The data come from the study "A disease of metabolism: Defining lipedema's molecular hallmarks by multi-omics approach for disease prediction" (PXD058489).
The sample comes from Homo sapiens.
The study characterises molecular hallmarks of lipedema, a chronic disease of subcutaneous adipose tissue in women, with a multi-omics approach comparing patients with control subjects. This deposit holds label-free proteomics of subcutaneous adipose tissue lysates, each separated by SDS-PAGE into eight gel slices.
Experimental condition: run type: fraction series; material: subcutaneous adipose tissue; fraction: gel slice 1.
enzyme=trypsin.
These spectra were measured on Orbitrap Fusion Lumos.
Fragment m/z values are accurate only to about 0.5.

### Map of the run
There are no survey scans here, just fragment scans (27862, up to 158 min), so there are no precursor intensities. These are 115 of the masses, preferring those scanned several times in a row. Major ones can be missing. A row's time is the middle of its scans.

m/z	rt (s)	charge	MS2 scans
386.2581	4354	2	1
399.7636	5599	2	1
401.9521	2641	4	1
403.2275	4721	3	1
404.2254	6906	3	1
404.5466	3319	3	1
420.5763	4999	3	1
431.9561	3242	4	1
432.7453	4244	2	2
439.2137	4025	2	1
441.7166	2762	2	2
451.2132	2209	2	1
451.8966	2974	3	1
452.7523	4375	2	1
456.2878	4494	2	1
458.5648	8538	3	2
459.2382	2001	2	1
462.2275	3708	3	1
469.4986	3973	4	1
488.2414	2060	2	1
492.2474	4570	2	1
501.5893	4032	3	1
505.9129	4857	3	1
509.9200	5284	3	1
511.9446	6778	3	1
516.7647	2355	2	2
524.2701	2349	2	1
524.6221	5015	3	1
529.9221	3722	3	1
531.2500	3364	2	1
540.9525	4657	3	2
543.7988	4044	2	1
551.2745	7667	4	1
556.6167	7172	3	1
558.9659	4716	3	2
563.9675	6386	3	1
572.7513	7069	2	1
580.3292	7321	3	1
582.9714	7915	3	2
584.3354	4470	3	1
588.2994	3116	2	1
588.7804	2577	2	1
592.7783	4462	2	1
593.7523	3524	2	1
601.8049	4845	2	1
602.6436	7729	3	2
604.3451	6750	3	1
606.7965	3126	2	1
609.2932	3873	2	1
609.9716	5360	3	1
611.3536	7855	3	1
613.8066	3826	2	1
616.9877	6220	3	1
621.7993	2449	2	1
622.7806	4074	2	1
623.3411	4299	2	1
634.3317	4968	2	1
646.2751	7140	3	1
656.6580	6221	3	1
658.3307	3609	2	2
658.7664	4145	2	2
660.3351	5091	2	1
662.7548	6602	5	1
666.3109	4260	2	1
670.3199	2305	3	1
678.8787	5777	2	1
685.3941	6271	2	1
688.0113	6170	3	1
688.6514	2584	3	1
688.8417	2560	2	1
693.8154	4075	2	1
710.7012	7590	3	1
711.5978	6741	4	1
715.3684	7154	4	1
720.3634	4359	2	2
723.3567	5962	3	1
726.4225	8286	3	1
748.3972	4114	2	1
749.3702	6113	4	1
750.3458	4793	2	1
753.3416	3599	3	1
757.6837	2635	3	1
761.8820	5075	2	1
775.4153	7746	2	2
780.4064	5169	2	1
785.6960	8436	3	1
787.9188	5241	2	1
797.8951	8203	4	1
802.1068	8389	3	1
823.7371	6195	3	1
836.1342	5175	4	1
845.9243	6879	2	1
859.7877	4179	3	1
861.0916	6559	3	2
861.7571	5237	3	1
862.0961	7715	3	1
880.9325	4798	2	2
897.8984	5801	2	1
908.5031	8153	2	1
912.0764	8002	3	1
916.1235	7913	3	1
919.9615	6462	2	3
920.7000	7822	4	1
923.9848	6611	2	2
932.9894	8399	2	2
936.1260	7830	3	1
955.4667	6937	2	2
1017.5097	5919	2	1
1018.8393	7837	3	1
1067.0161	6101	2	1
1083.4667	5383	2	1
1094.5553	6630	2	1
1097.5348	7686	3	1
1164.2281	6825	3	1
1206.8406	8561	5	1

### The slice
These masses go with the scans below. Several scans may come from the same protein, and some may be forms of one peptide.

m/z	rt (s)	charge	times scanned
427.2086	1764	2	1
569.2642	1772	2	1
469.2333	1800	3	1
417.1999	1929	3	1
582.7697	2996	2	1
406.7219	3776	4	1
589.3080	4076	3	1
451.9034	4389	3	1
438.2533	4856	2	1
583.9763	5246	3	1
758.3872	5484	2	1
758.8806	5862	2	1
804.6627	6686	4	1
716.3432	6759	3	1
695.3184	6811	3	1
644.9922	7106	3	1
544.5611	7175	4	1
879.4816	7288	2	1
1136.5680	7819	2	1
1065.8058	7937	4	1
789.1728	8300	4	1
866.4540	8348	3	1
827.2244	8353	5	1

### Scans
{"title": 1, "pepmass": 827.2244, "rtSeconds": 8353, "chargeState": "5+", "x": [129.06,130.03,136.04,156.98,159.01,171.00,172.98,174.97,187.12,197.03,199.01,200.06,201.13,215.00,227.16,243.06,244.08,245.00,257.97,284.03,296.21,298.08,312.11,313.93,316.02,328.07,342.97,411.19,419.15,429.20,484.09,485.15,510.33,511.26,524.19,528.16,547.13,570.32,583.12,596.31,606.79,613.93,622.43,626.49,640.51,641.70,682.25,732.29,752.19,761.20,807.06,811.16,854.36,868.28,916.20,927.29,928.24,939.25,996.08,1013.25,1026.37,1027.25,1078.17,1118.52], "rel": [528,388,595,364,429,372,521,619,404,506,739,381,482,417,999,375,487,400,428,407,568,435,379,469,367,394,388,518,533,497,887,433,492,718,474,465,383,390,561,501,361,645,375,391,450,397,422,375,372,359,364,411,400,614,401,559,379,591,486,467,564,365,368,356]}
Leading candidate: LLVDSLPPSTKPFQEAQSELNQAAADLNQSAGEVVHATR (fairly confident, 90%)
Source protein: Talin-2 (TLN2, Q9Y4G6)
Peak assignments:
y1-H2O: 156.98
y1: 174.97
a2: 199.01
a3: 298.08
y4: 484.09
b5: 528.16
y5: 583.12
y6: 682.25
y7: 811.16
y8: 868.28
y9: 939.25
y10: 1026.37
y10 13C: 1027.25

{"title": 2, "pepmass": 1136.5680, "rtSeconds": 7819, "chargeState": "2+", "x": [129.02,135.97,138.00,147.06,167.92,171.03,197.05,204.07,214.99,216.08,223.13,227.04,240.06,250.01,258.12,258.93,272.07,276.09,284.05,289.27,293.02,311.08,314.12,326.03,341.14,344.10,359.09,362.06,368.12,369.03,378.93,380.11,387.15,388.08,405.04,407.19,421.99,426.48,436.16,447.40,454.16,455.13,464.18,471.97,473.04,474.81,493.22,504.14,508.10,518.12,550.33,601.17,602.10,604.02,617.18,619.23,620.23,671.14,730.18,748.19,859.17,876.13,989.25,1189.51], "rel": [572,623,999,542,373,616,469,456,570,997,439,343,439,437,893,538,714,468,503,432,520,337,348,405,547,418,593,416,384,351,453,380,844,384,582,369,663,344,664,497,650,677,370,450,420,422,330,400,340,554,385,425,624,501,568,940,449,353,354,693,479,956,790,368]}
Leading candidate: IGITNYEEYSLIQETIEEK (confident, 99%)
Source protein: Talin-2 (TLN2, Q9Y4G6)
Peak assignments:
imm Y: 135.97
y1: 147.06
b2: 171.03
y2: 276.09
b3: 284.05
y3: 405.04
y4: 518.12
y5: 619.23
y5 13C: 620.23
y6: 748.19
y7: 876.13
y8: 989.25
y10: 1189.51

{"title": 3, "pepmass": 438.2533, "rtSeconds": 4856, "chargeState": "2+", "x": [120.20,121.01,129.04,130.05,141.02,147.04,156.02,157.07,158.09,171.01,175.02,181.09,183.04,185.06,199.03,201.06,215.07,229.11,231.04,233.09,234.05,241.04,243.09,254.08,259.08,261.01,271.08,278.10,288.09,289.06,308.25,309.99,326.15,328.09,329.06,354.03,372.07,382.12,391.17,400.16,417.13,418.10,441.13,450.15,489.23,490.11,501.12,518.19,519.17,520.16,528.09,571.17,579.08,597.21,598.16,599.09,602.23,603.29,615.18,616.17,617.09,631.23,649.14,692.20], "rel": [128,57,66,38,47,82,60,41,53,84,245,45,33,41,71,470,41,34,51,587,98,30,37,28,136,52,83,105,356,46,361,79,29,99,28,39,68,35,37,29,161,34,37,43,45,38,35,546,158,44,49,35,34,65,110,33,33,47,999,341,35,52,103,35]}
Leading candidate: FLPTELR (fairly confident, 95%)
Source protein: Talin-2 (TLN2, Q9Y4G6)
Peak assignments:
y1: 175.02
a2: 233.09
b2-H2O: 243.09
b2: 261.01
y2-NH3: 271.08
y2: 288.09
y5++: 308.25
y3-NH3: 400.16
y3: 417.13
y3 13C: 418.10
b4-H2O: 441.13
y4-NH3: 501.12
y4: 518.19
y4 13C: 519.17
y5-H2O: 597.21
y5-NH3: 598.16
y5-NH3 13C: 599.09
y5: 615.18
y5 13C: 616.17

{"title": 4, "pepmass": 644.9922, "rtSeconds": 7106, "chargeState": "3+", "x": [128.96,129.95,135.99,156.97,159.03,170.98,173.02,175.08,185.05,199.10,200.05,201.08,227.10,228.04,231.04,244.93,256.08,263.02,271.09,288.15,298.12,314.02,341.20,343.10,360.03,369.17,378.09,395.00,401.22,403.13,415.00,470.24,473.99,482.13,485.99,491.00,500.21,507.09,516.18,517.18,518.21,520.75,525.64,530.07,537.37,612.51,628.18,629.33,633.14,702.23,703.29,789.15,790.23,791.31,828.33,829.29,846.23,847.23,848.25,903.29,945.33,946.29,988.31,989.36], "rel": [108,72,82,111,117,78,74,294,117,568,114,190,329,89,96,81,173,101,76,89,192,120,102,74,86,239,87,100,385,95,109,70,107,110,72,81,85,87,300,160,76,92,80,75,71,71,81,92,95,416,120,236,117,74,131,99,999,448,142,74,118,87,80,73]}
Leading candidate: LLAALM(+15.99)DDEVGSGEDLLR (confident, 99%)
Source protein: Talin-2 (TLN2, Q9Y4G6)
Peak assignments:
y1-H2O: 156.97
y1: 175.08
a2: 199.10
y3++: 201.08
b2: 227.10
y2-NH3: 271.09
y2: 288.15
b3: 298.12
b4: 369.17
y3: 401.22
b5: 482.13
y4: 516.18
y5-NH3: 628.18
b6: 629.33
y6: 702.23
y6 13C: 703.29
y7: 789.15
y7 13C: 790.23
y8-H2O: 828.33
y8: 846.23
y8 13C: 847.23
y9: 945.33
y9 13C: 946.29
b9: 988.31

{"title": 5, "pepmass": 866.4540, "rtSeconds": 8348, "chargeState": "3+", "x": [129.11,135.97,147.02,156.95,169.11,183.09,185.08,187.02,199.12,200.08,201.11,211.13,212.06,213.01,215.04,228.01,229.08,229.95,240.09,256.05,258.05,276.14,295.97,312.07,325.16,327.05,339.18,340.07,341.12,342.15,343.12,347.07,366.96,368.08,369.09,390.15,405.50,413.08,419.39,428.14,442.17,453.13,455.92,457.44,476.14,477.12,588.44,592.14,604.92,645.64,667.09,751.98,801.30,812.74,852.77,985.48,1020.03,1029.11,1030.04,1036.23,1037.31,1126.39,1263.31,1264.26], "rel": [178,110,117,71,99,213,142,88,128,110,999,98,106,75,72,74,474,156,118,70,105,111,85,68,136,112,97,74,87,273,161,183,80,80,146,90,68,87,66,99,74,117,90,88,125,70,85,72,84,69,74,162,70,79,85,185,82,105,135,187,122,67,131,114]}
Leading candidate: DILAQSPAAEPLKNIGNLFEEAEK (confident, 99%)
Source protein: Laminin subunit beta-1 (LAMB1, P07942)
Peak assignments:
y1-H2O: 129.11
y1: 147.02
a2: 201.11
b2: 229.08
y2-H2O: 258.05
y2: 276.14
b3: 342.15
y3: 347.07
b4: 413.08
y4: 476.14
y18++: 985.48
y19-H2O++: 1020.03
y19++: 1029.11

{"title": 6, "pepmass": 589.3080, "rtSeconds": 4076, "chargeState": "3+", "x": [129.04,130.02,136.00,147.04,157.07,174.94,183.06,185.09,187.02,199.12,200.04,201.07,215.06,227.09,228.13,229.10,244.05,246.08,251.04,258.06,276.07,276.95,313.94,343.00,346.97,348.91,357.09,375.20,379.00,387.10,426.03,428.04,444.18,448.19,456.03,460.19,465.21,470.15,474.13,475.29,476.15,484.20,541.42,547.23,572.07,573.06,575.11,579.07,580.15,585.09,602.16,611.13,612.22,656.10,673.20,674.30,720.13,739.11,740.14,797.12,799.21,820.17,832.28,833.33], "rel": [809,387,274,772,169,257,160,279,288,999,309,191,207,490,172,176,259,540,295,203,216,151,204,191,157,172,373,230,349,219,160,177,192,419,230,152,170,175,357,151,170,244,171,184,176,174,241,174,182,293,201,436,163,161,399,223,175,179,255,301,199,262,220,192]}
Leading candidate: LIKDVTEM(+15.99)M(+15.99)AQVEVK (confident, 99%)
Source protein: Laminin subunit beta-1 (LAMB1, P07942)
Peak assignments:
y1-H2O: 129.04
y1: 147.04
a2: 199.12
b2: 227.09
y2: 246.08
y3: 375.20
b4: 470.15
y4: 474.13
y4 13C: 475.29
y8++: 484.20
b9++: 547.23
y5: 602.16
y6: 673.20
y6 13C: 674.30

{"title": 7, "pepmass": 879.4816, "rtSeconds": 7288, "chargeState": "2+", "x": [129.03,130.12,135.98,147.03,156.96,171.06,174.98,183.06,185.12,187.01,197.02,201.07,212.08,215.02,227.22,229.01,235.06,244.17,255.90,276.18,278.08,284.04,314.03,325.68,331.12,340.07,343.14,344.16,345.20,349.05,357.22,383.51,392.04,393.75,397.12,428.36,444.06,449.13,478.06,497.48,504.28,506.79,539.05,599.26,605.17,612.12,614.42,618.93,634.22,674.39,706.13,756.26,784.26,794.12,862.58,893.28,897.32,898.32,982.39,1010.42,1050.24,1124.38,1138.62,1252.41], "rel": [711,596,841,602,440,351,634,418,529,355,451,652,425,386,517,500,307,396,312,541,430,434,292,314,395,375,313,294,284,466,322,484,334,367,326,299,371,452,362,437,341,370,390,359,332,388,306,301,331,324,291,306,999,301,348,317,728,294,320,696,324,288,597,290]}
Leading candidate: RVAGAVTELIQAAEAMK (confident, 99%)
Source protein: Talin-2 (TLN2, Q9Y4G6)
Peak assignments:
a1: 129.03
y1: 147.03
y2: 278.08
y3: 349.05
y4: 478.06
b8: 784.26
b9: 897.32
b9 13C: 898.32
b10: 1010.42
b11: 1138.62

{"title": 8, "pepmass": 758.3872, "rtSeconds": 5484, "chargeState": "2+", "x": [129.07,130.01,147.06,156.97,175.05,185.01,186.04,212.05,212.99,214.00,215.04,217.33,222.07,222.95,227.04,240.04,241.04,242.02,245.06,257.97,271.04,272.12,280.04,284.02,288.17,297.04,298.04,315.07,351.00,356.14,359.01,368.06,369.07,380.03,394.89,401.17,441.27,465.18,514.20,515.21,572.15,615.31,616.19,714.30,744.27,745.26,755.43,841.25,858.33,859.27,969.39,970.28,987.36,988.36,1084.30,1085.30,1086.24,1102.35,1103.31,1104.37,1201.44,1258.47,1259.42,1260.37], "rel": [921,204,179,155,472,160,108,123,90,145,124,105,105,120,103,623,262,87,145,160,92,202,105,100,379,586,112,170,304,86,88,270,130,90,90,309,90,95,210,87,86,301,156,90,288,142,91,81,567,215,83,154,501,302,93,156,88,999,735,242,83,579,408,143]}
Leading candidate: EQGVDENETLLLR (confident, 99%)
Source protein: Talin-2 (TLN2, Q9Y4G6)
Peak assignments:
y1-H2O: 156.97
y1: 175.05
b2-H2O: 240.04
b2: 257.97
y2-NH3: 271.04
y2: 288.17
b3-H2O: 297.04
b3: 315.07
y3: 401.17
y4: 514.20
y4 13C: 515.21
y5: 615.31
y5 13C: 616.19
y6: 744.27
y6 13C: 745.26
y7: 858.33
y7 13C: 859.27
y8-H2O: 969.39
y8: 987.36
y8 13C: 988.36
y9: 1102.35
y9 13C: 1103.31
y10: 1201.44
y11: 1258.47
y11 13C: 1259.42

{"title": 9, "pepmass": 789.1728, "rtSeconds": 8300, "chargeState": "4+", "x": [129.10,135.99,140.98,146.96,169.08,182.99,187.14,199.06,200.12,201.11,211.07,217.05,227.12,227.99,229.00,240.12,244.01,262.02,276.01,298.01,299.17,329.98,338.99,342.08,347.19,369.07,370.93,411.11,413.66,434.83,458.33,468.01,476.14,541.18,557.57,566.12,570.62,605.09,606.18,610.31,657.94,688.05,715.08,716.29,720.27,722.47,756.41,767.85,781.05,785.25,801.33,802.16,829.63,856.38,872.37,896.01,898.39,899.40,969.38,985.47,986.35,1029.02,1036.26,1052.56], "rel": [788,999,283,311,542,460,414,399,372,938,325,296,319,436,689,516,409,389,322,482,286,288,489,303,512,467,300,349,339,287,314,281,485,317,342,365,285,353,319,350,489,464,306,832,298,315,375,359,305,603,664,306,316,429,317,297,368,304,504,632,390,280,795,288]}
Against scan 5, this peptide measures about 556.32 Da heavier. Recurring here: scan 5's y1, y2, y3, y4, y18++ and y19++. Shifted by that mass: scan 5's b2 to 785.25 (b7 here), b3 to 898.39 (b8 here), b4 to 969.38 (b9 here).
Leading candidate: VSEIKDILAQSPAAEPLKNIGNLFEEAEK (confident, 99%)
Source protein: Laminin subunit beta-1 (LAMB1, P07942)
Peak assignments:
y1: 146.96
b2: 187.14
y2: 276.01
y3-NH3: 329.98
y3: 347.19
y4: 476.14
y5: 605.09
b7: 785.25
y14++: 801.33
b8: 898.39
b9: 969.38
y18++: 985.47
y19++: 1029.02
y9: 1036.26

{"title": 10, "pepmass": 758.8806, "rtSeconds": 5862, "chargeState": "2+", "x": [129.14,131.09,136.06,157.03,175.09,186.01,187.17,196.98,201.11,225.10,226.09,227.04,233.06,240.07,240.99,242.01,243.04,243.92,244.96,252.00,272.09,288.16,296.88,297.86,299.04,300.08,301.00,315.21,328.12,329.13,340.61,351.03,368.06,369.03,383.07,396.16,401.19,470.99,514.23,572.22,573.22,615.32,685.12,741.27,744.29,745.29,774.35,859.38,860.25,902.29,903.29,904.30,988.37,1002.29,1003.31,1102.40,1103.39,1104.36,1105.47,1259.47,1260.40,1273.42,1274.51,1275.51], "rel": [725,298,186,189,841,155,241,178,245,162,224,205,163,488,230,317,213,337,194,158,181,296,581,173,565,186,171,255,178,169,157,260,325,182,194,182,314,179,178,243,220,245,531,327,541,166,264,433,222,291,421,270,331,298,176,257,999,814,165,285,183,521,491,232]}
Compared with scan 8, the neutral mass is about 0.99 Da heavier. Shared peaks include scan 8's b3, y1, y2, y3, y4, y5 and y6.
Leading candidate: EQGVDEN(+0.98)ETLLLR (confident, 98%)
Source protein: Talin-2 (TLN2, Q9Y4G6)
Peak assignments:
y1-H2O: 157.03
y1: 175.09
b2-H2O: 240.07
y2: 288.16
b3-H2O: 296.88
b3: 315.21
y3-H2O: 383.07
b4-H2O: 396.16
y3: 401.19
y4: 514.23
y5: 615.32
y6: 744.29
y6 13C: 745.29
y7: 859.38
y7 13C: 860.25
b8: 902.29
y8: 988.37
y9: 1103.39
y9 13C: 1104.36
y11: 1259.47
y11 13C: 1260.40

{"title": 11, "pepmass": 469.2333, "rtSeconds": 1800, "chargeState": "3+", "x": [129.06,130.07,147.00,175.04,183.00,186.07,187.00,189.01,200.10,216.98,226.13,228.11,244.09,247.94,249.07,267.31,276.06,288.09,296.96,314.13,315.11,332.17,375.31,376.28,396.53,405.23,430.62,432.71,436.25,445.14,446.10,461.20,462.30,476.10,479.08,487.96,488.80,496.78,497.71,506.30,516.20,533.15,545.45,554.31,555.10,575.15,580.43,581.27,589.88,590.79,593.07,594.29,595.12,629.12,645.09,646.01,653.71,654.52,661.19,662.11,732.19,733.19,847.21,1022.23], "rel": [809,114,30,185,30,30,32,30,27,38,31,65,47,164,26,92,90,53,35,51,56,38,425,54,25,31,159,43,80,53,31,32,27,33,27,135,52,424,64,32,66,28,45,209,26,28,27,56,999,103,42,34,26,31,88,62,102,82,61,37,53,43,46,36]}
Leading candidate: VKADQDSEAMRR (confident, 99%)
Source protein: Talin-2 (TLN2, Q9Y4G6)
Peak assignments:
y1: 175.04
a2: 200.10
b2: 228.11
y4++: 267.31
y6++: 375.31
y7++: 432.71
y11+++: 436.25
y8-H2O++: 487.96
y8++: 496.78
y9++: 554.31
y10++: 589.88
y11++: 653.71

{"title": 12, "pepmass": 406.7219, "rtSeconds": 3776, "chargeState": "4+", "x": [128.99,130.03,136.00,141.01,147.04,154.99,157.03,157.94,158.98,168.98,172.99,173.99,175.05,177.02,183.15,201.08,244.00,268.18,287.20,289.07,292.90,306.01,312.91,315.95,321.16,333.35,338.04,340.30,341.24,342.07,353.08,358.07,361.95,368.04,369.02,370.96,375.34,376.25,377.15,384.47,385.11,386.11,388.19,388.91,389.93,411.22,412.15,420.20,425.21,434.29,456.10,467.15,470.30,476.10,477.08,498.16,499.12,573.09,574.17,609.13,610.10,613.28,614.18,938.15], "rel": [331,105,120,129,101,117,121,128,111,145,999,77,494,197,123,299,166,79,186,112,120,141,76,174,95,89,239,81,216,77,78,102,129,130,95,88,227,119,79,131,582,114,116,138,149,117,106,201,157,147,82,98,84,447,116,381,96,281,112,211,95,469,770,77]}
Leading candidate: TGKAEHGSVALPAVMR (confident, 99%)
Source protein: Talin-2 (TLN2, Q9Y4G6)
Peak assignments:
b2-H2O: 141.01
y1-H2O: 157.03
y1-NH3: 157.94
y1: 175.05
b5++: 244.00
b3 or y5++: 287.20
y2: 306.01
b6++: 312.91
b4: 358.07
b8++: 385.11
b9-H2O++: 425.21
b9++: 434.29
y4: 476.10
y4 13C: 477.08
y5: 573.09
y5 13C: 574.17
b10: 938.15

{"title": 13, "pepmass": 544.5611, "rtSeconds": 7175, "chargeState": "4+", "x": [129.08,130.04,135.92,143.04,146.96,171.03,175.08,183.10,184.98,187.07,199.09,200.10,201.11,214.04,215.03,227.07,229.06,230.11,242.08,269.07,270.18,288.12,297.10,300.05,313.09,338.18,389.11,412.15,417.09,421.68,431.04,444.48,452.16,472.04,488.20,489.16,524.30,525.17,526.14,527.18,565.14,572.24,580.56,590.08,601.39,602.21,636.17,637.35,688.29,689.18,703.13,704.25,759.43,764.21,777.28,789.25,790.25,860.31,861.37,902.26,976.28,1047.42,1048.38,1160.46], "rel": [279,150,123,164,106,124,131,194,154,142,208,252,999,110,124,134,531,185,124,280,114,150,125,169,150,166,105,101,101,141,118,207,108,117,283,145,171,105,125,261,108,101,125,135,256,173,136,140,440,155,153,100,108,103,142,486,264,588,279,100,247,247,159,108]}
Leading candidate: TKFVGGIAQIIAAQEEMLKK (confident, 99%)
Source protein: Talin-2 (TLN2, Q9Y4G6)
Peak assignments:
y1: 146.96
y9++: 524.30
b11++: 565.14
b6: 590.08
b13++: 636.17
y11++: 637.35
b7: 703.13
b15++: 764.21
y6: 777.28
b9: 902.26
y8: 976.28
y9: 1047.42
y9 13C: 1048.38
y10: 1160.46

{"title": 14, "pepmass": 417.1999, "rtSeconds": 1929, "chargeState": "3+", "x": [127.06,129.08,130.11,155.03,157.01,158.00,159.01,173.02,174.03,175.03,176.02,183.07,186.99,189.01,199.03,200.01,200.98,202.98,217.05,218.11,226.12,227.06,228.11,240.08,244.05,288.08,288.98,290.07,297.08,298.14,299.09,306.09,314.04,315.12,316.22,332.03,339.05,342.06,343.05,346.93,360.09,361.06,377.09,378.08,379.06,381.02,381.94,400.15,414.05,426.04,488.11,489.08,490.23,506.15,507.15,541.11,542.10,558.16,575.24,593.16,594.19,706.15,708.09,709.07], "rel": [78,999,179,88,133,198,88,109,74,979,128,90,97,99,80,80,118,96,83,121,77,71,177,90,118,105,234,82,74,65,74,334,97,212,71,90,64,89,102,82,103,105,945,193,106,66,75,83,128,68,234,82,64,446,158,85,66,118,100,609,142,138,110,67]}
Against scan 11, this peptide measures about 156.10 Da lighter. Recurring here: that scan's b2 and y1. Shifted by that mass, divided by the ion's charge: scan 11's y6++ to 297.08 (y5++ here).
Leading candidate: VKADQDSEAMR (confident, 99%)
Source protein: Talin-2 (TLN2, Q9Y4G6)
Peak assignments:
y1-H2O: 157.01
y1-NH3: 158.00
y1: 175.03
b2: 228.11
y2-H2O or y5-H2O++: 288.08
y5++: 297.08
b3: 299.09
y2: 306.09
y3-NH3: 360.09
y3: 377.09
y3 13C: 378.08
b4: 414.05
y4-H2O: 488.11
y4: 506.15
y4 13C: 507.15
y5: 593.16
y5 13C: 594.19

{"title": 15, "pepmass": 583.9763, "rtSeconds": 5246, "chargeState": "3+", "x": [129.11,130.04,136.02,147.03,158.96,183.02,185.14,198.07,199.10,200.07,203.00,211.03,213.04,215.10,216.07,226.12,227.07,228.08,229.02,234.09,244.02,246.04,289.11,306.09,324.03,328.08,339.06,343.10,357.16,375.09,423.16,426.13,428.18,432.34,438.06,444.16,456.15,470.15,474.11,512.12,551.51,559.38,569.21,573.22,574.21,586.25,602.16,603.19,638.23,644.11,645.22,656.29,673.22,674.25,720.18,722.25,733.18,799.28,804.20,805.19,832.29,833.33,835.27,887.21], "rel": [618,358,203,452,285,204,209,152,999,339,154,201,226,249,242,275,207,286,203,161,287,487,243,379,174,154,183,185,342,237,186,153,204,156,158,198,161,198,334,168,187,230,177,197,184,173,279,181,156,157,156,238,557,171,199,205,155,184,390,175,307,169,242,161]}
Compared with scan 6, this peptide measures about 16.00 Da lighter. The peaks in common include scan 6's b4, y1, y2, y3, y4, y5 and y6.
Leading candidate: LIKDVTEM(+15.99)MAQVEVK (fairly confident, 85%); or LIKDVTEMM(+15.99)AQVEVK (doubtful, 10%)
Too few site-determining ions to place the modification firmly.
Source protein: Laminin subunit beta-1 (LAMB1, P07942)
Peak assignments (top candidate):
y1: 147.03
a2: 199.10
y2: 246.04
y3: 375.09
y4-H2O: 456.15
b4: 470.15
y4: 474.11
b5: 569.21
y5: 602.16
y6: 673.22
y6 13C: 674.25
b7: 799.28
y7: 804.20
y7 13C: 805.19

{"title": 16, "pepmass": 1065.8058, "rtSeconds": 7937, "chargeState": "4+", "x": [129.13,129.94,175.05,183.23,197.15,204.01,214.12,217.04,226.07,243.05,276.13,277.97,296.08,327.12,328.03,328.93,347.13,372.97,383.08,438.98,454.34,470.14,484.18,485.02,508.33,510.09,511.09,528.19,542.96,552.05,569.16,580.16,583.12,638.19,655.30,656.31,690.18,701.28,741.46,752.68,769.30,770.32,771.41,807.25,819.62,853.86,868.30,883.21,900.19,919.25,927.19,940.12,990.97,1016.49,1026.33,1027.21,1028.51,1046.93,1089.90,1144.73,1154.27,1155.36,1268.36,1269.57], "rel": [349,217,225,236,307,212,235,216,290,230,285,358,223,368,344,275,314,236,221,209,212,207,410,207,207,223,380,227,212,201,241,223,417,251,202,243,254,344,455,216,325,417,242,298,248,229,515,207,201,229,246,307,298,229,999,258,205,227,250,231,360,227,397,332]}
Relative to scan 1, the neutral mass is about 128.11 Da heavier. Recurring here: that scan's y1, y4, y5, y8 and y10. Shifted by that mass: that scan's b5 to 656.31 (b6 here).
Leading candidate: KLLVDSLPPSTKPFQEAQSELNQAAADLNQSAGEVVHATR (confident, 99%)
Source protein: Talin-2 (TLN2, Q9Y4G6)
Peak assignments:
y1: 175.05
a2: 214.12
y2: 276.13
a3: 327.12
y3: 347.13
b4: 454.34
y9++: 470.14
y4: 484.18
b5: 569.16
y5: 583.12
b6-H2O: 638.19
b6: 656.31
b7: 769.30
b21+++: 770.32
y8: 868.30
y18++: 919.25
y10: 1026.33
y10 13C: 1027.21
y11: 1154.27
y11 13C: 1155.36
y12: 1268.36

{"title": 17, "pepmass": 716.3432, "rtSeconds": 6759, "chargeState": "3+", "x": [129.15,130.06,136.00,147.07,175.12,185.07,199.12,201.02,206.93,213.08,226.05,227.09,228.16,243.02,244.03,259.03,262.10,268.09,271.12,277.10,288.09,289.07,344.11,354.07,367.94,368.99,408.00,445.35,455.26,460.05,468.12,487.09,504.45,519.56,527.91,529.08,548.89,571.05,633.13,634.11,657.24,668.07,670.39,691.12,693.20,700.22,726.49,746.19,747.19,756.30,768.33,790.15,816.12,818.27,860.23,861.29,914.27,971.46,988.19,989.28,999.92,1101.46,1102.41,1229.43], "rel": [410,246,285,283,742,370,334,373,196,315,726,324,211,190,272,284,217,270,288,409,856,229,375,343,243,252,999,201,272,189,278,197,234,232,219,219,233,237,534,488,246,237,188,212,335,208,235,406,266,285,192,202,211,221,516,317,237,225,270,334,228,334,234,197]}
Leading candidate: M(+15.99)EMPSTPQQLQNLTEDIR (confident, 98%)
Source protein: Laminin subunit beta-1 (LAMB1, P07942)
Peak assignments:
y1: 175.12
b2-H2O: 259.03
y2-NH3: 271.12
b2: 277.10
y2: 288.09
b3: 408.00
b4-H2O: 487.09
y5: 633.13
y11-H2O++: 670.39
b6: 693.20
y6: 746.19
b7: 790.15
y7: 860.23
y7 13C: 861.29
y8: 988.19
y9: 1101.46
y9 13C: 1102.41
y10: 1229.43

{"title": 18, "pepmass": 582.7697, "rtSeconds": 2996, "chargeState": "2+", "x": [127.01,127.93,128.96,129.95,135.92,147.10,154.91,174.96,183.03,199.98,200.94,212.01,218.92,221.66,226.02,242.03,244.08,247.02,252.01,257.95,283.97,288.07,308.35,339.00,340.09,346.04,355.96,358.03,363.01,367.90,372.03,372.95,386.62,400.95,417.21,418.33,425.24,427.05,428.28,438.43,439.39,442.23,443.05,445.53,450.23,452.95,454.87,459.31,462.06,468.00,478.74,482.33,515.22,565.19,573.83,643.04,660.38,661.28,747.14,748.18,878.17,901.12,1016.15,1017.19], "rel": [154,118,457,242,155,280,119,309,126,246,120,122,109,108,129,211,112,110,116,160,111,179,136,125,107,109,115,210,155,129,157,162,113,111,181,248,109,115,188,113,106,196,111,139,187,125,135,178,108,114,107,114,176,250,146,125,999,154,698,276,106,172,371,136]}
Leading candidate: MDK(+43.01)SNEELR (leaning, 65%); or (+43.01)-MDKSNEELR (doubtful, 25%)
Too few site-determining ions to place the modification firmly.
Source protein: Laminin subunit beta-1 (LAMB1, P07942)
Peak assignments (top candidate):
y1: 174.96
a2: 218.92
b2: 247.02
y2: 288.07
b3-NH3: 400.95
y3: 417.21
prec-H2O++: 573.83
y5: 660.38
y5 13C: 661.28
y6: 747.14

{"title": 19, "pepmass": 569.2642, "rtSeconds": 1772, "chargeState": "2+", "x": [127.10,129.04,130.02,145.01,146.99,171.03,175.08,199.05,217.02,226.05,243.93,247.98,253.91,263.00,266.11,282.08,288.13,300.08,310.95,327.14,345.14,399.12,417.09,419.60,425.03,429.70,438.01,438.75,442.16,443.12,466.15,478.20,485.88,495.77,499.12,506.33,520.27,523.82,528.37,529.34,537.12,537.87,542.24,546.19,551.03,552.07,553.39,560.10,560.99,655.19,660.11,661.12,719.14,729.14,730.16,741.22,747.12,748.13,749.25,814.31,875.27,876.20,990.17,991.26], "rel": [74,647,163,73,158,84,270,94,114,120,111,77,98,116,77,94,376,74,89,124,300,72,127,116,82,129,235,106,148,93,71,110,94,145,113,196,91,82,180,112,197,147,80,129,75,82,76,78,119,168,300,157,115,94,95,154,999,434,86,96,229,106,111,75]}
Leading candidate: M(+15.99)DKSNEELR (confident, 99%)
Source protein: Laminin subunit beta-1 (LAMB1, P07942)
Peak assignments:
y1: 175.08
b2: 263.00
y2: 288.13
y3-H2O: 399.12
y3: 417.09
b4: 478.20
y8++: 495.77
y4: 546.19
prec-H2O++: 560.10
y5: 660.11
y5 13C: 661.12
y6-NH3: 730.16
y6: 747.12
y6 13C: 748.13
y7: 875.27
y7 13C: 876.20
y8: 990.17
y8 13C: 991.26

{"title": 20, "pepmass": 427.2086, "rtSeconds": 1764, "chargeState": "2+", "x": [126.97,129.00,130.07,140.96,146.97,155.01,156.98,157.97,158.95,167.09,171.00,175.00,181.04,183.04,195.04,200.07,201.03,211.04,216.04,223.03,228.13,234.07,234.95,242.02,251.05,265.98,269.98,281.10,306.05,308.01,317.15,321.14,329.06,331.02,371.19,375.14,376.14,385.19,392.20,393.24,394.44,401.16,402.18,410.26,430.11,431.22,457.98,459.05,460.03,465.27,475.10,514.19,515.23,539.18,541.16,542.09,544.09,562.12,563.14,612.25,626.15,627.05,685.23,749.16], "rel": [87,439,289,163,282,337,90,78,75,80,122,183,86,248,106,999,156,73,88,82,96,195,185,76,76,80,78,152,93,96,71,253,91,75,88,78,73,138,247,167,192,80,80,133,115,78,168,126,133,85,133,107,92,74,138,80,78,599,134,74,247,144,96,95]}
Leading candidate: NISM(+15.99)ASSK (confident, 99%)
Source protein: Talin-2 (TLN2, Q9Y4G6)
Peak assignments:
y1-H2O: 129.00
y1: 146.97
a2: 200.07
b2-NH3: 211.04
y2-H2O: 216.04
b2: 228.13
y2: 234.07
y5++: 269.98
y3: 321.14
y4-NH3: 375.14
y4: 392.20
y5: 539.18
y6: 626.15

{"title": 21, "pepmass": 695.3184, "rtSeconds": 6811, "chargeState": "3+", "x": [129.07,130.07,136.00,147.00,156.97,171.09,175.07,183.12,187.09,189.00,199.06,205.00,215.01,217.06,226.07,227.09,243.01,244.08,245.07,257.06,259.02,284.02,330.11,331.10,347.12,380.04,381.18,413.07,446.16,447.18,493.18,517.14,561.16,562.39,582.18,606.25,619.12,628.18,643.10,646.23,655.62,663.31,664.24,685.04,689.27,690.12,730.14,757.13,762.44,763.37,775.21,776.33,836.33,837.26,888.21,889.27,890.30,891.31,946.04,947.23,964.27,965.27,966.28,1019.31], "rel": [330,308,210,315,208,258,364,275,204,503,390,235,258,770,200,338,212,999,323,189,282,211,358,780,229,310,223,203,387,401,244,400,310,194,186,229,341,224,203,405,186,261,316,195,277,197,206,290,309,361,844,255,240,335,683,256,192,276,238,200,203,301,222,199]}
Leading candidate: FGLEGDEESTMLEESVSPK (confident, 99%)
Source protein: Talin-2 (TLN2, Q9Y4G6)
Peak assignments:
y1-H2O: 129.07
y1: 147.00
b2: 205.00
y2-H2O: 226.07
y2: 244.08
y5++: 259.02
y3: 331.10
y4-NH3: 413.07
b4: 447.18
y5: 517.14
y10++: 561.16
b6: 619.12
y6-H2O: 628.18
y6: 646.23
b12++: 655.62
prec-H2O+++: 689.27
b7-H2O: 730.14
y7: 775.21
y7 13C: 776.33
y8: 888.21
y8 13C: 889.27
b9: 964.27
y9: 1019.31

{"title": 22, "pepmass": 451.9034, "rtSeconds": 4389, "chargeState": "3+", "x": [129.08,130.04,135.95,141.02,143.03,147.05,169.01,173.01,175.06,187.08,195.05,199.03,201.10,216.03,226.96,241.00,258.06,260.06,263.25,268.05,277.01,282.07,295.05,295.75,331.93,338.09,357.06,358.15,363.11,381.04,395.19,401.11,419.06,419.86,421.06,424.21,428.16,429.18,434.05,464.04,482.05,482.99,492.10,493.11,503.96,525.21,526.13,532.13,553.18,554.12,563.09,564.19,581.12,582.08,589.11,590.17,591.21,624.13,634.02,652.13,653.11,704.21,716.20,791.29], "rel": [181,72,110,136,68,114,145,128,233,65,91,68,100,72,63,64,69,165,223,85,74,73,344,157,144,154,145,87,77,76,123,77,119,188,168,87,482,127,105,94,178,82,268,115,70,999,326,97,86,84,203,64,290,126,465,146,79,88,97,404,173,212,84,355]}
Leading candidate: AEHGSVALPAVM(+15.99)R (confident, 99%)
Source protein: Talin-2 (TLN2, Q9Y4G6)
Peak assignments:
a2: 173.01
y1: 175.06
b2: 201.10
b6-H2O++: 282.07
y5++: 295.05
b3: 338.09
y3: 421.06
y12+++: 428.16
b5-H2O: 464.04
b5: 482.05
y4: 492.10
y4 13C: 493.11
b6-H2O: 563.09
b6-H2O 13C: 564.19
b6: 581.12
b6 13C: 582.08
y5: 589.11
b7: 652.13
b7 13C: 653.11

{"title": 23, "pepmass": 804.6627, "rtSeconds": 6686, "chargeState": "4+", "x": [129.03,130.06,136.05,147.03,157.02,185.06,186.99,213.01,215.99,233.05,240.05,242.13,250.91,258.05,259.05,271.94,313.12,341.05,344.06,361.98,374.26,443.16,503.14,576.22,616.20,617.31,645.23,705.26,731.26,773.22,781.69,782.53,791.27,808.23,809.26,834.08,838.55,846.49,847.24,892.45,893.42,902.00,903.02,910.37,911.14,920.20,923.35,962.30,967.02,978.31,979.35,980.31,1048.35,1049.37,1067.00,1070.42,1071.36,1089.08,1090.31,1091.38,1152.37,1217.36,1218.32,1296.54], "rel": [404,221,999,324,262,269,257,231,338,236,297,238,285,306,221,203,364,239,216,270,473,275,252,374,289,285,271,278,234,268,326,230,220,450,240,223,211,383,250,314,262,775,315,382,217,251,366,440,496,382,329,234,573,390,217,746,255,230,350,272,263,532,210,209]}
Leading candidate: IGITNYEEYSLIQETIEEKKEEGTGTLK (confident, 99%)
Source protein: Talin-2 (TLN2, Q9Y4G6)
Peak assignments:
y1-H2O: 129.03
imm Y: 136.05
y1: 147.03
y2-H2O: 242.13
y3-NH3: 344.06
y6: 576.22
b6-NH3 or y17+++: 645.23
y7: 705.26
y13++: 731.26
y14++: 781.69
b7: 791.27
y8: 834.08
y15++: 846.49
y16++: 910.37
b8: 920.20
y9: 962.30
y17++: 967.02
y25+++: 978.31
y19++: 1067.00
y10: 1090.31
y10 13C: 1091.38
b10-H2O: 1152.37

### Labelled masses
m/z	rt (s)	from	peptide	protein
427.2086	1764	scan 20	NISM(+15.99)ASSK	TLN2
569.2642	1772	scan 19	M(+15.99)DKSNEELR	LAMB1
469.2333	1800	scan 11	VKADQDSEAMRR	TLN2
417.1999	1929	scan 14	VKADQDSEAMR	TLN2
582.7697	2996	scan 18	MDK(+43.01)SNEELR (site uncertain)	LAMB1
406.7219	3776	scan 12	TGKAEHGSVALPAVMR	TLN2
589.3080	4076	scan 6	LIKDVTEM(+15.99)M(+15.99)AQVEVK	LAMB1
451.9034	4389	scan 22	AEHGSVALPAVM(+15.99)R	TLN2
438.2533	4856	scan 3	FLPTELR	TLN2
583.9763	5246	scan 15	LIKDVTEM(+15.99)MAQVEVK (site uncertain)	LAMB1
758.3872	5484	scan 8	EQGVDENETLLLR	TLN2
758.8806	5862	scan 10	EQGVDEN(+0.98)ETLLLR	TLN2
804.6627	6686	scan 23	IGITNYEEYSLIQETIEEKKEEGTGTLK	TLN2
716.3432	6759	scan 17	M(+15.99)EMPSTPQQLQNLTEDIR	LAMB1
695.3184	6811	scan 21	FGLEGDEESTMLEESVSPK	TLN2
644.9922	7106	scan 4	LLAALM(+15.99)DDEVGSGEDLLR	TLN2
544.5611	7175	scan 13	TKFVGGIAQIIAAQEEMLKK	TLN2
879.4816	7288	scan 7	RVAGAVTELIQAAEAMK	TLN2
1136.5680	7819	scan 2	IGITNYEEYSLIQETIEEK	TLN2
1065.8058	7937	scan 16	KLLVDSLPPSTKPFQEAQSELNQAAADLNQSAGEVVHATR	TLN2
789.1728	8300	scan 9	VSEIKDILAQSPAAEPLKNIGNLFEEAEK	LAMB1
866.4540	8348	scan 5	DILAQSPAAEPLKNIGNLFEEAEK	LAMB1
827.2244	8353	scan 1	LLVDSLPPSTKPFQEAQSELNQAAADLNQSAGEVVHATR	TLN2

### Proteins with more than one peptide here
- Scans 1, 2, 3, 4, 7, 8, 10, 11, 12, 13, 14, 16, 20, 21, 22 and 23: 15 peptides of Talin-2 (TLN2, Q9Y4G6). These scans cover residues 121-148, 184-196, 412-430, 442-457, 596-613, 1224-1263, 1309-1316, 2276-2292, 2445-2456, 2492-2511 and 2532-2538 of its 2542 residues.
- Scans 5, 6, 9, 15, 17, 18 and 19: 5 peptides of Laminin subunit beta-1 (LAMB1, P07942). These scans cover residues 1227-1270, 1493-1501 and 1531-1548 of its 1786 residues.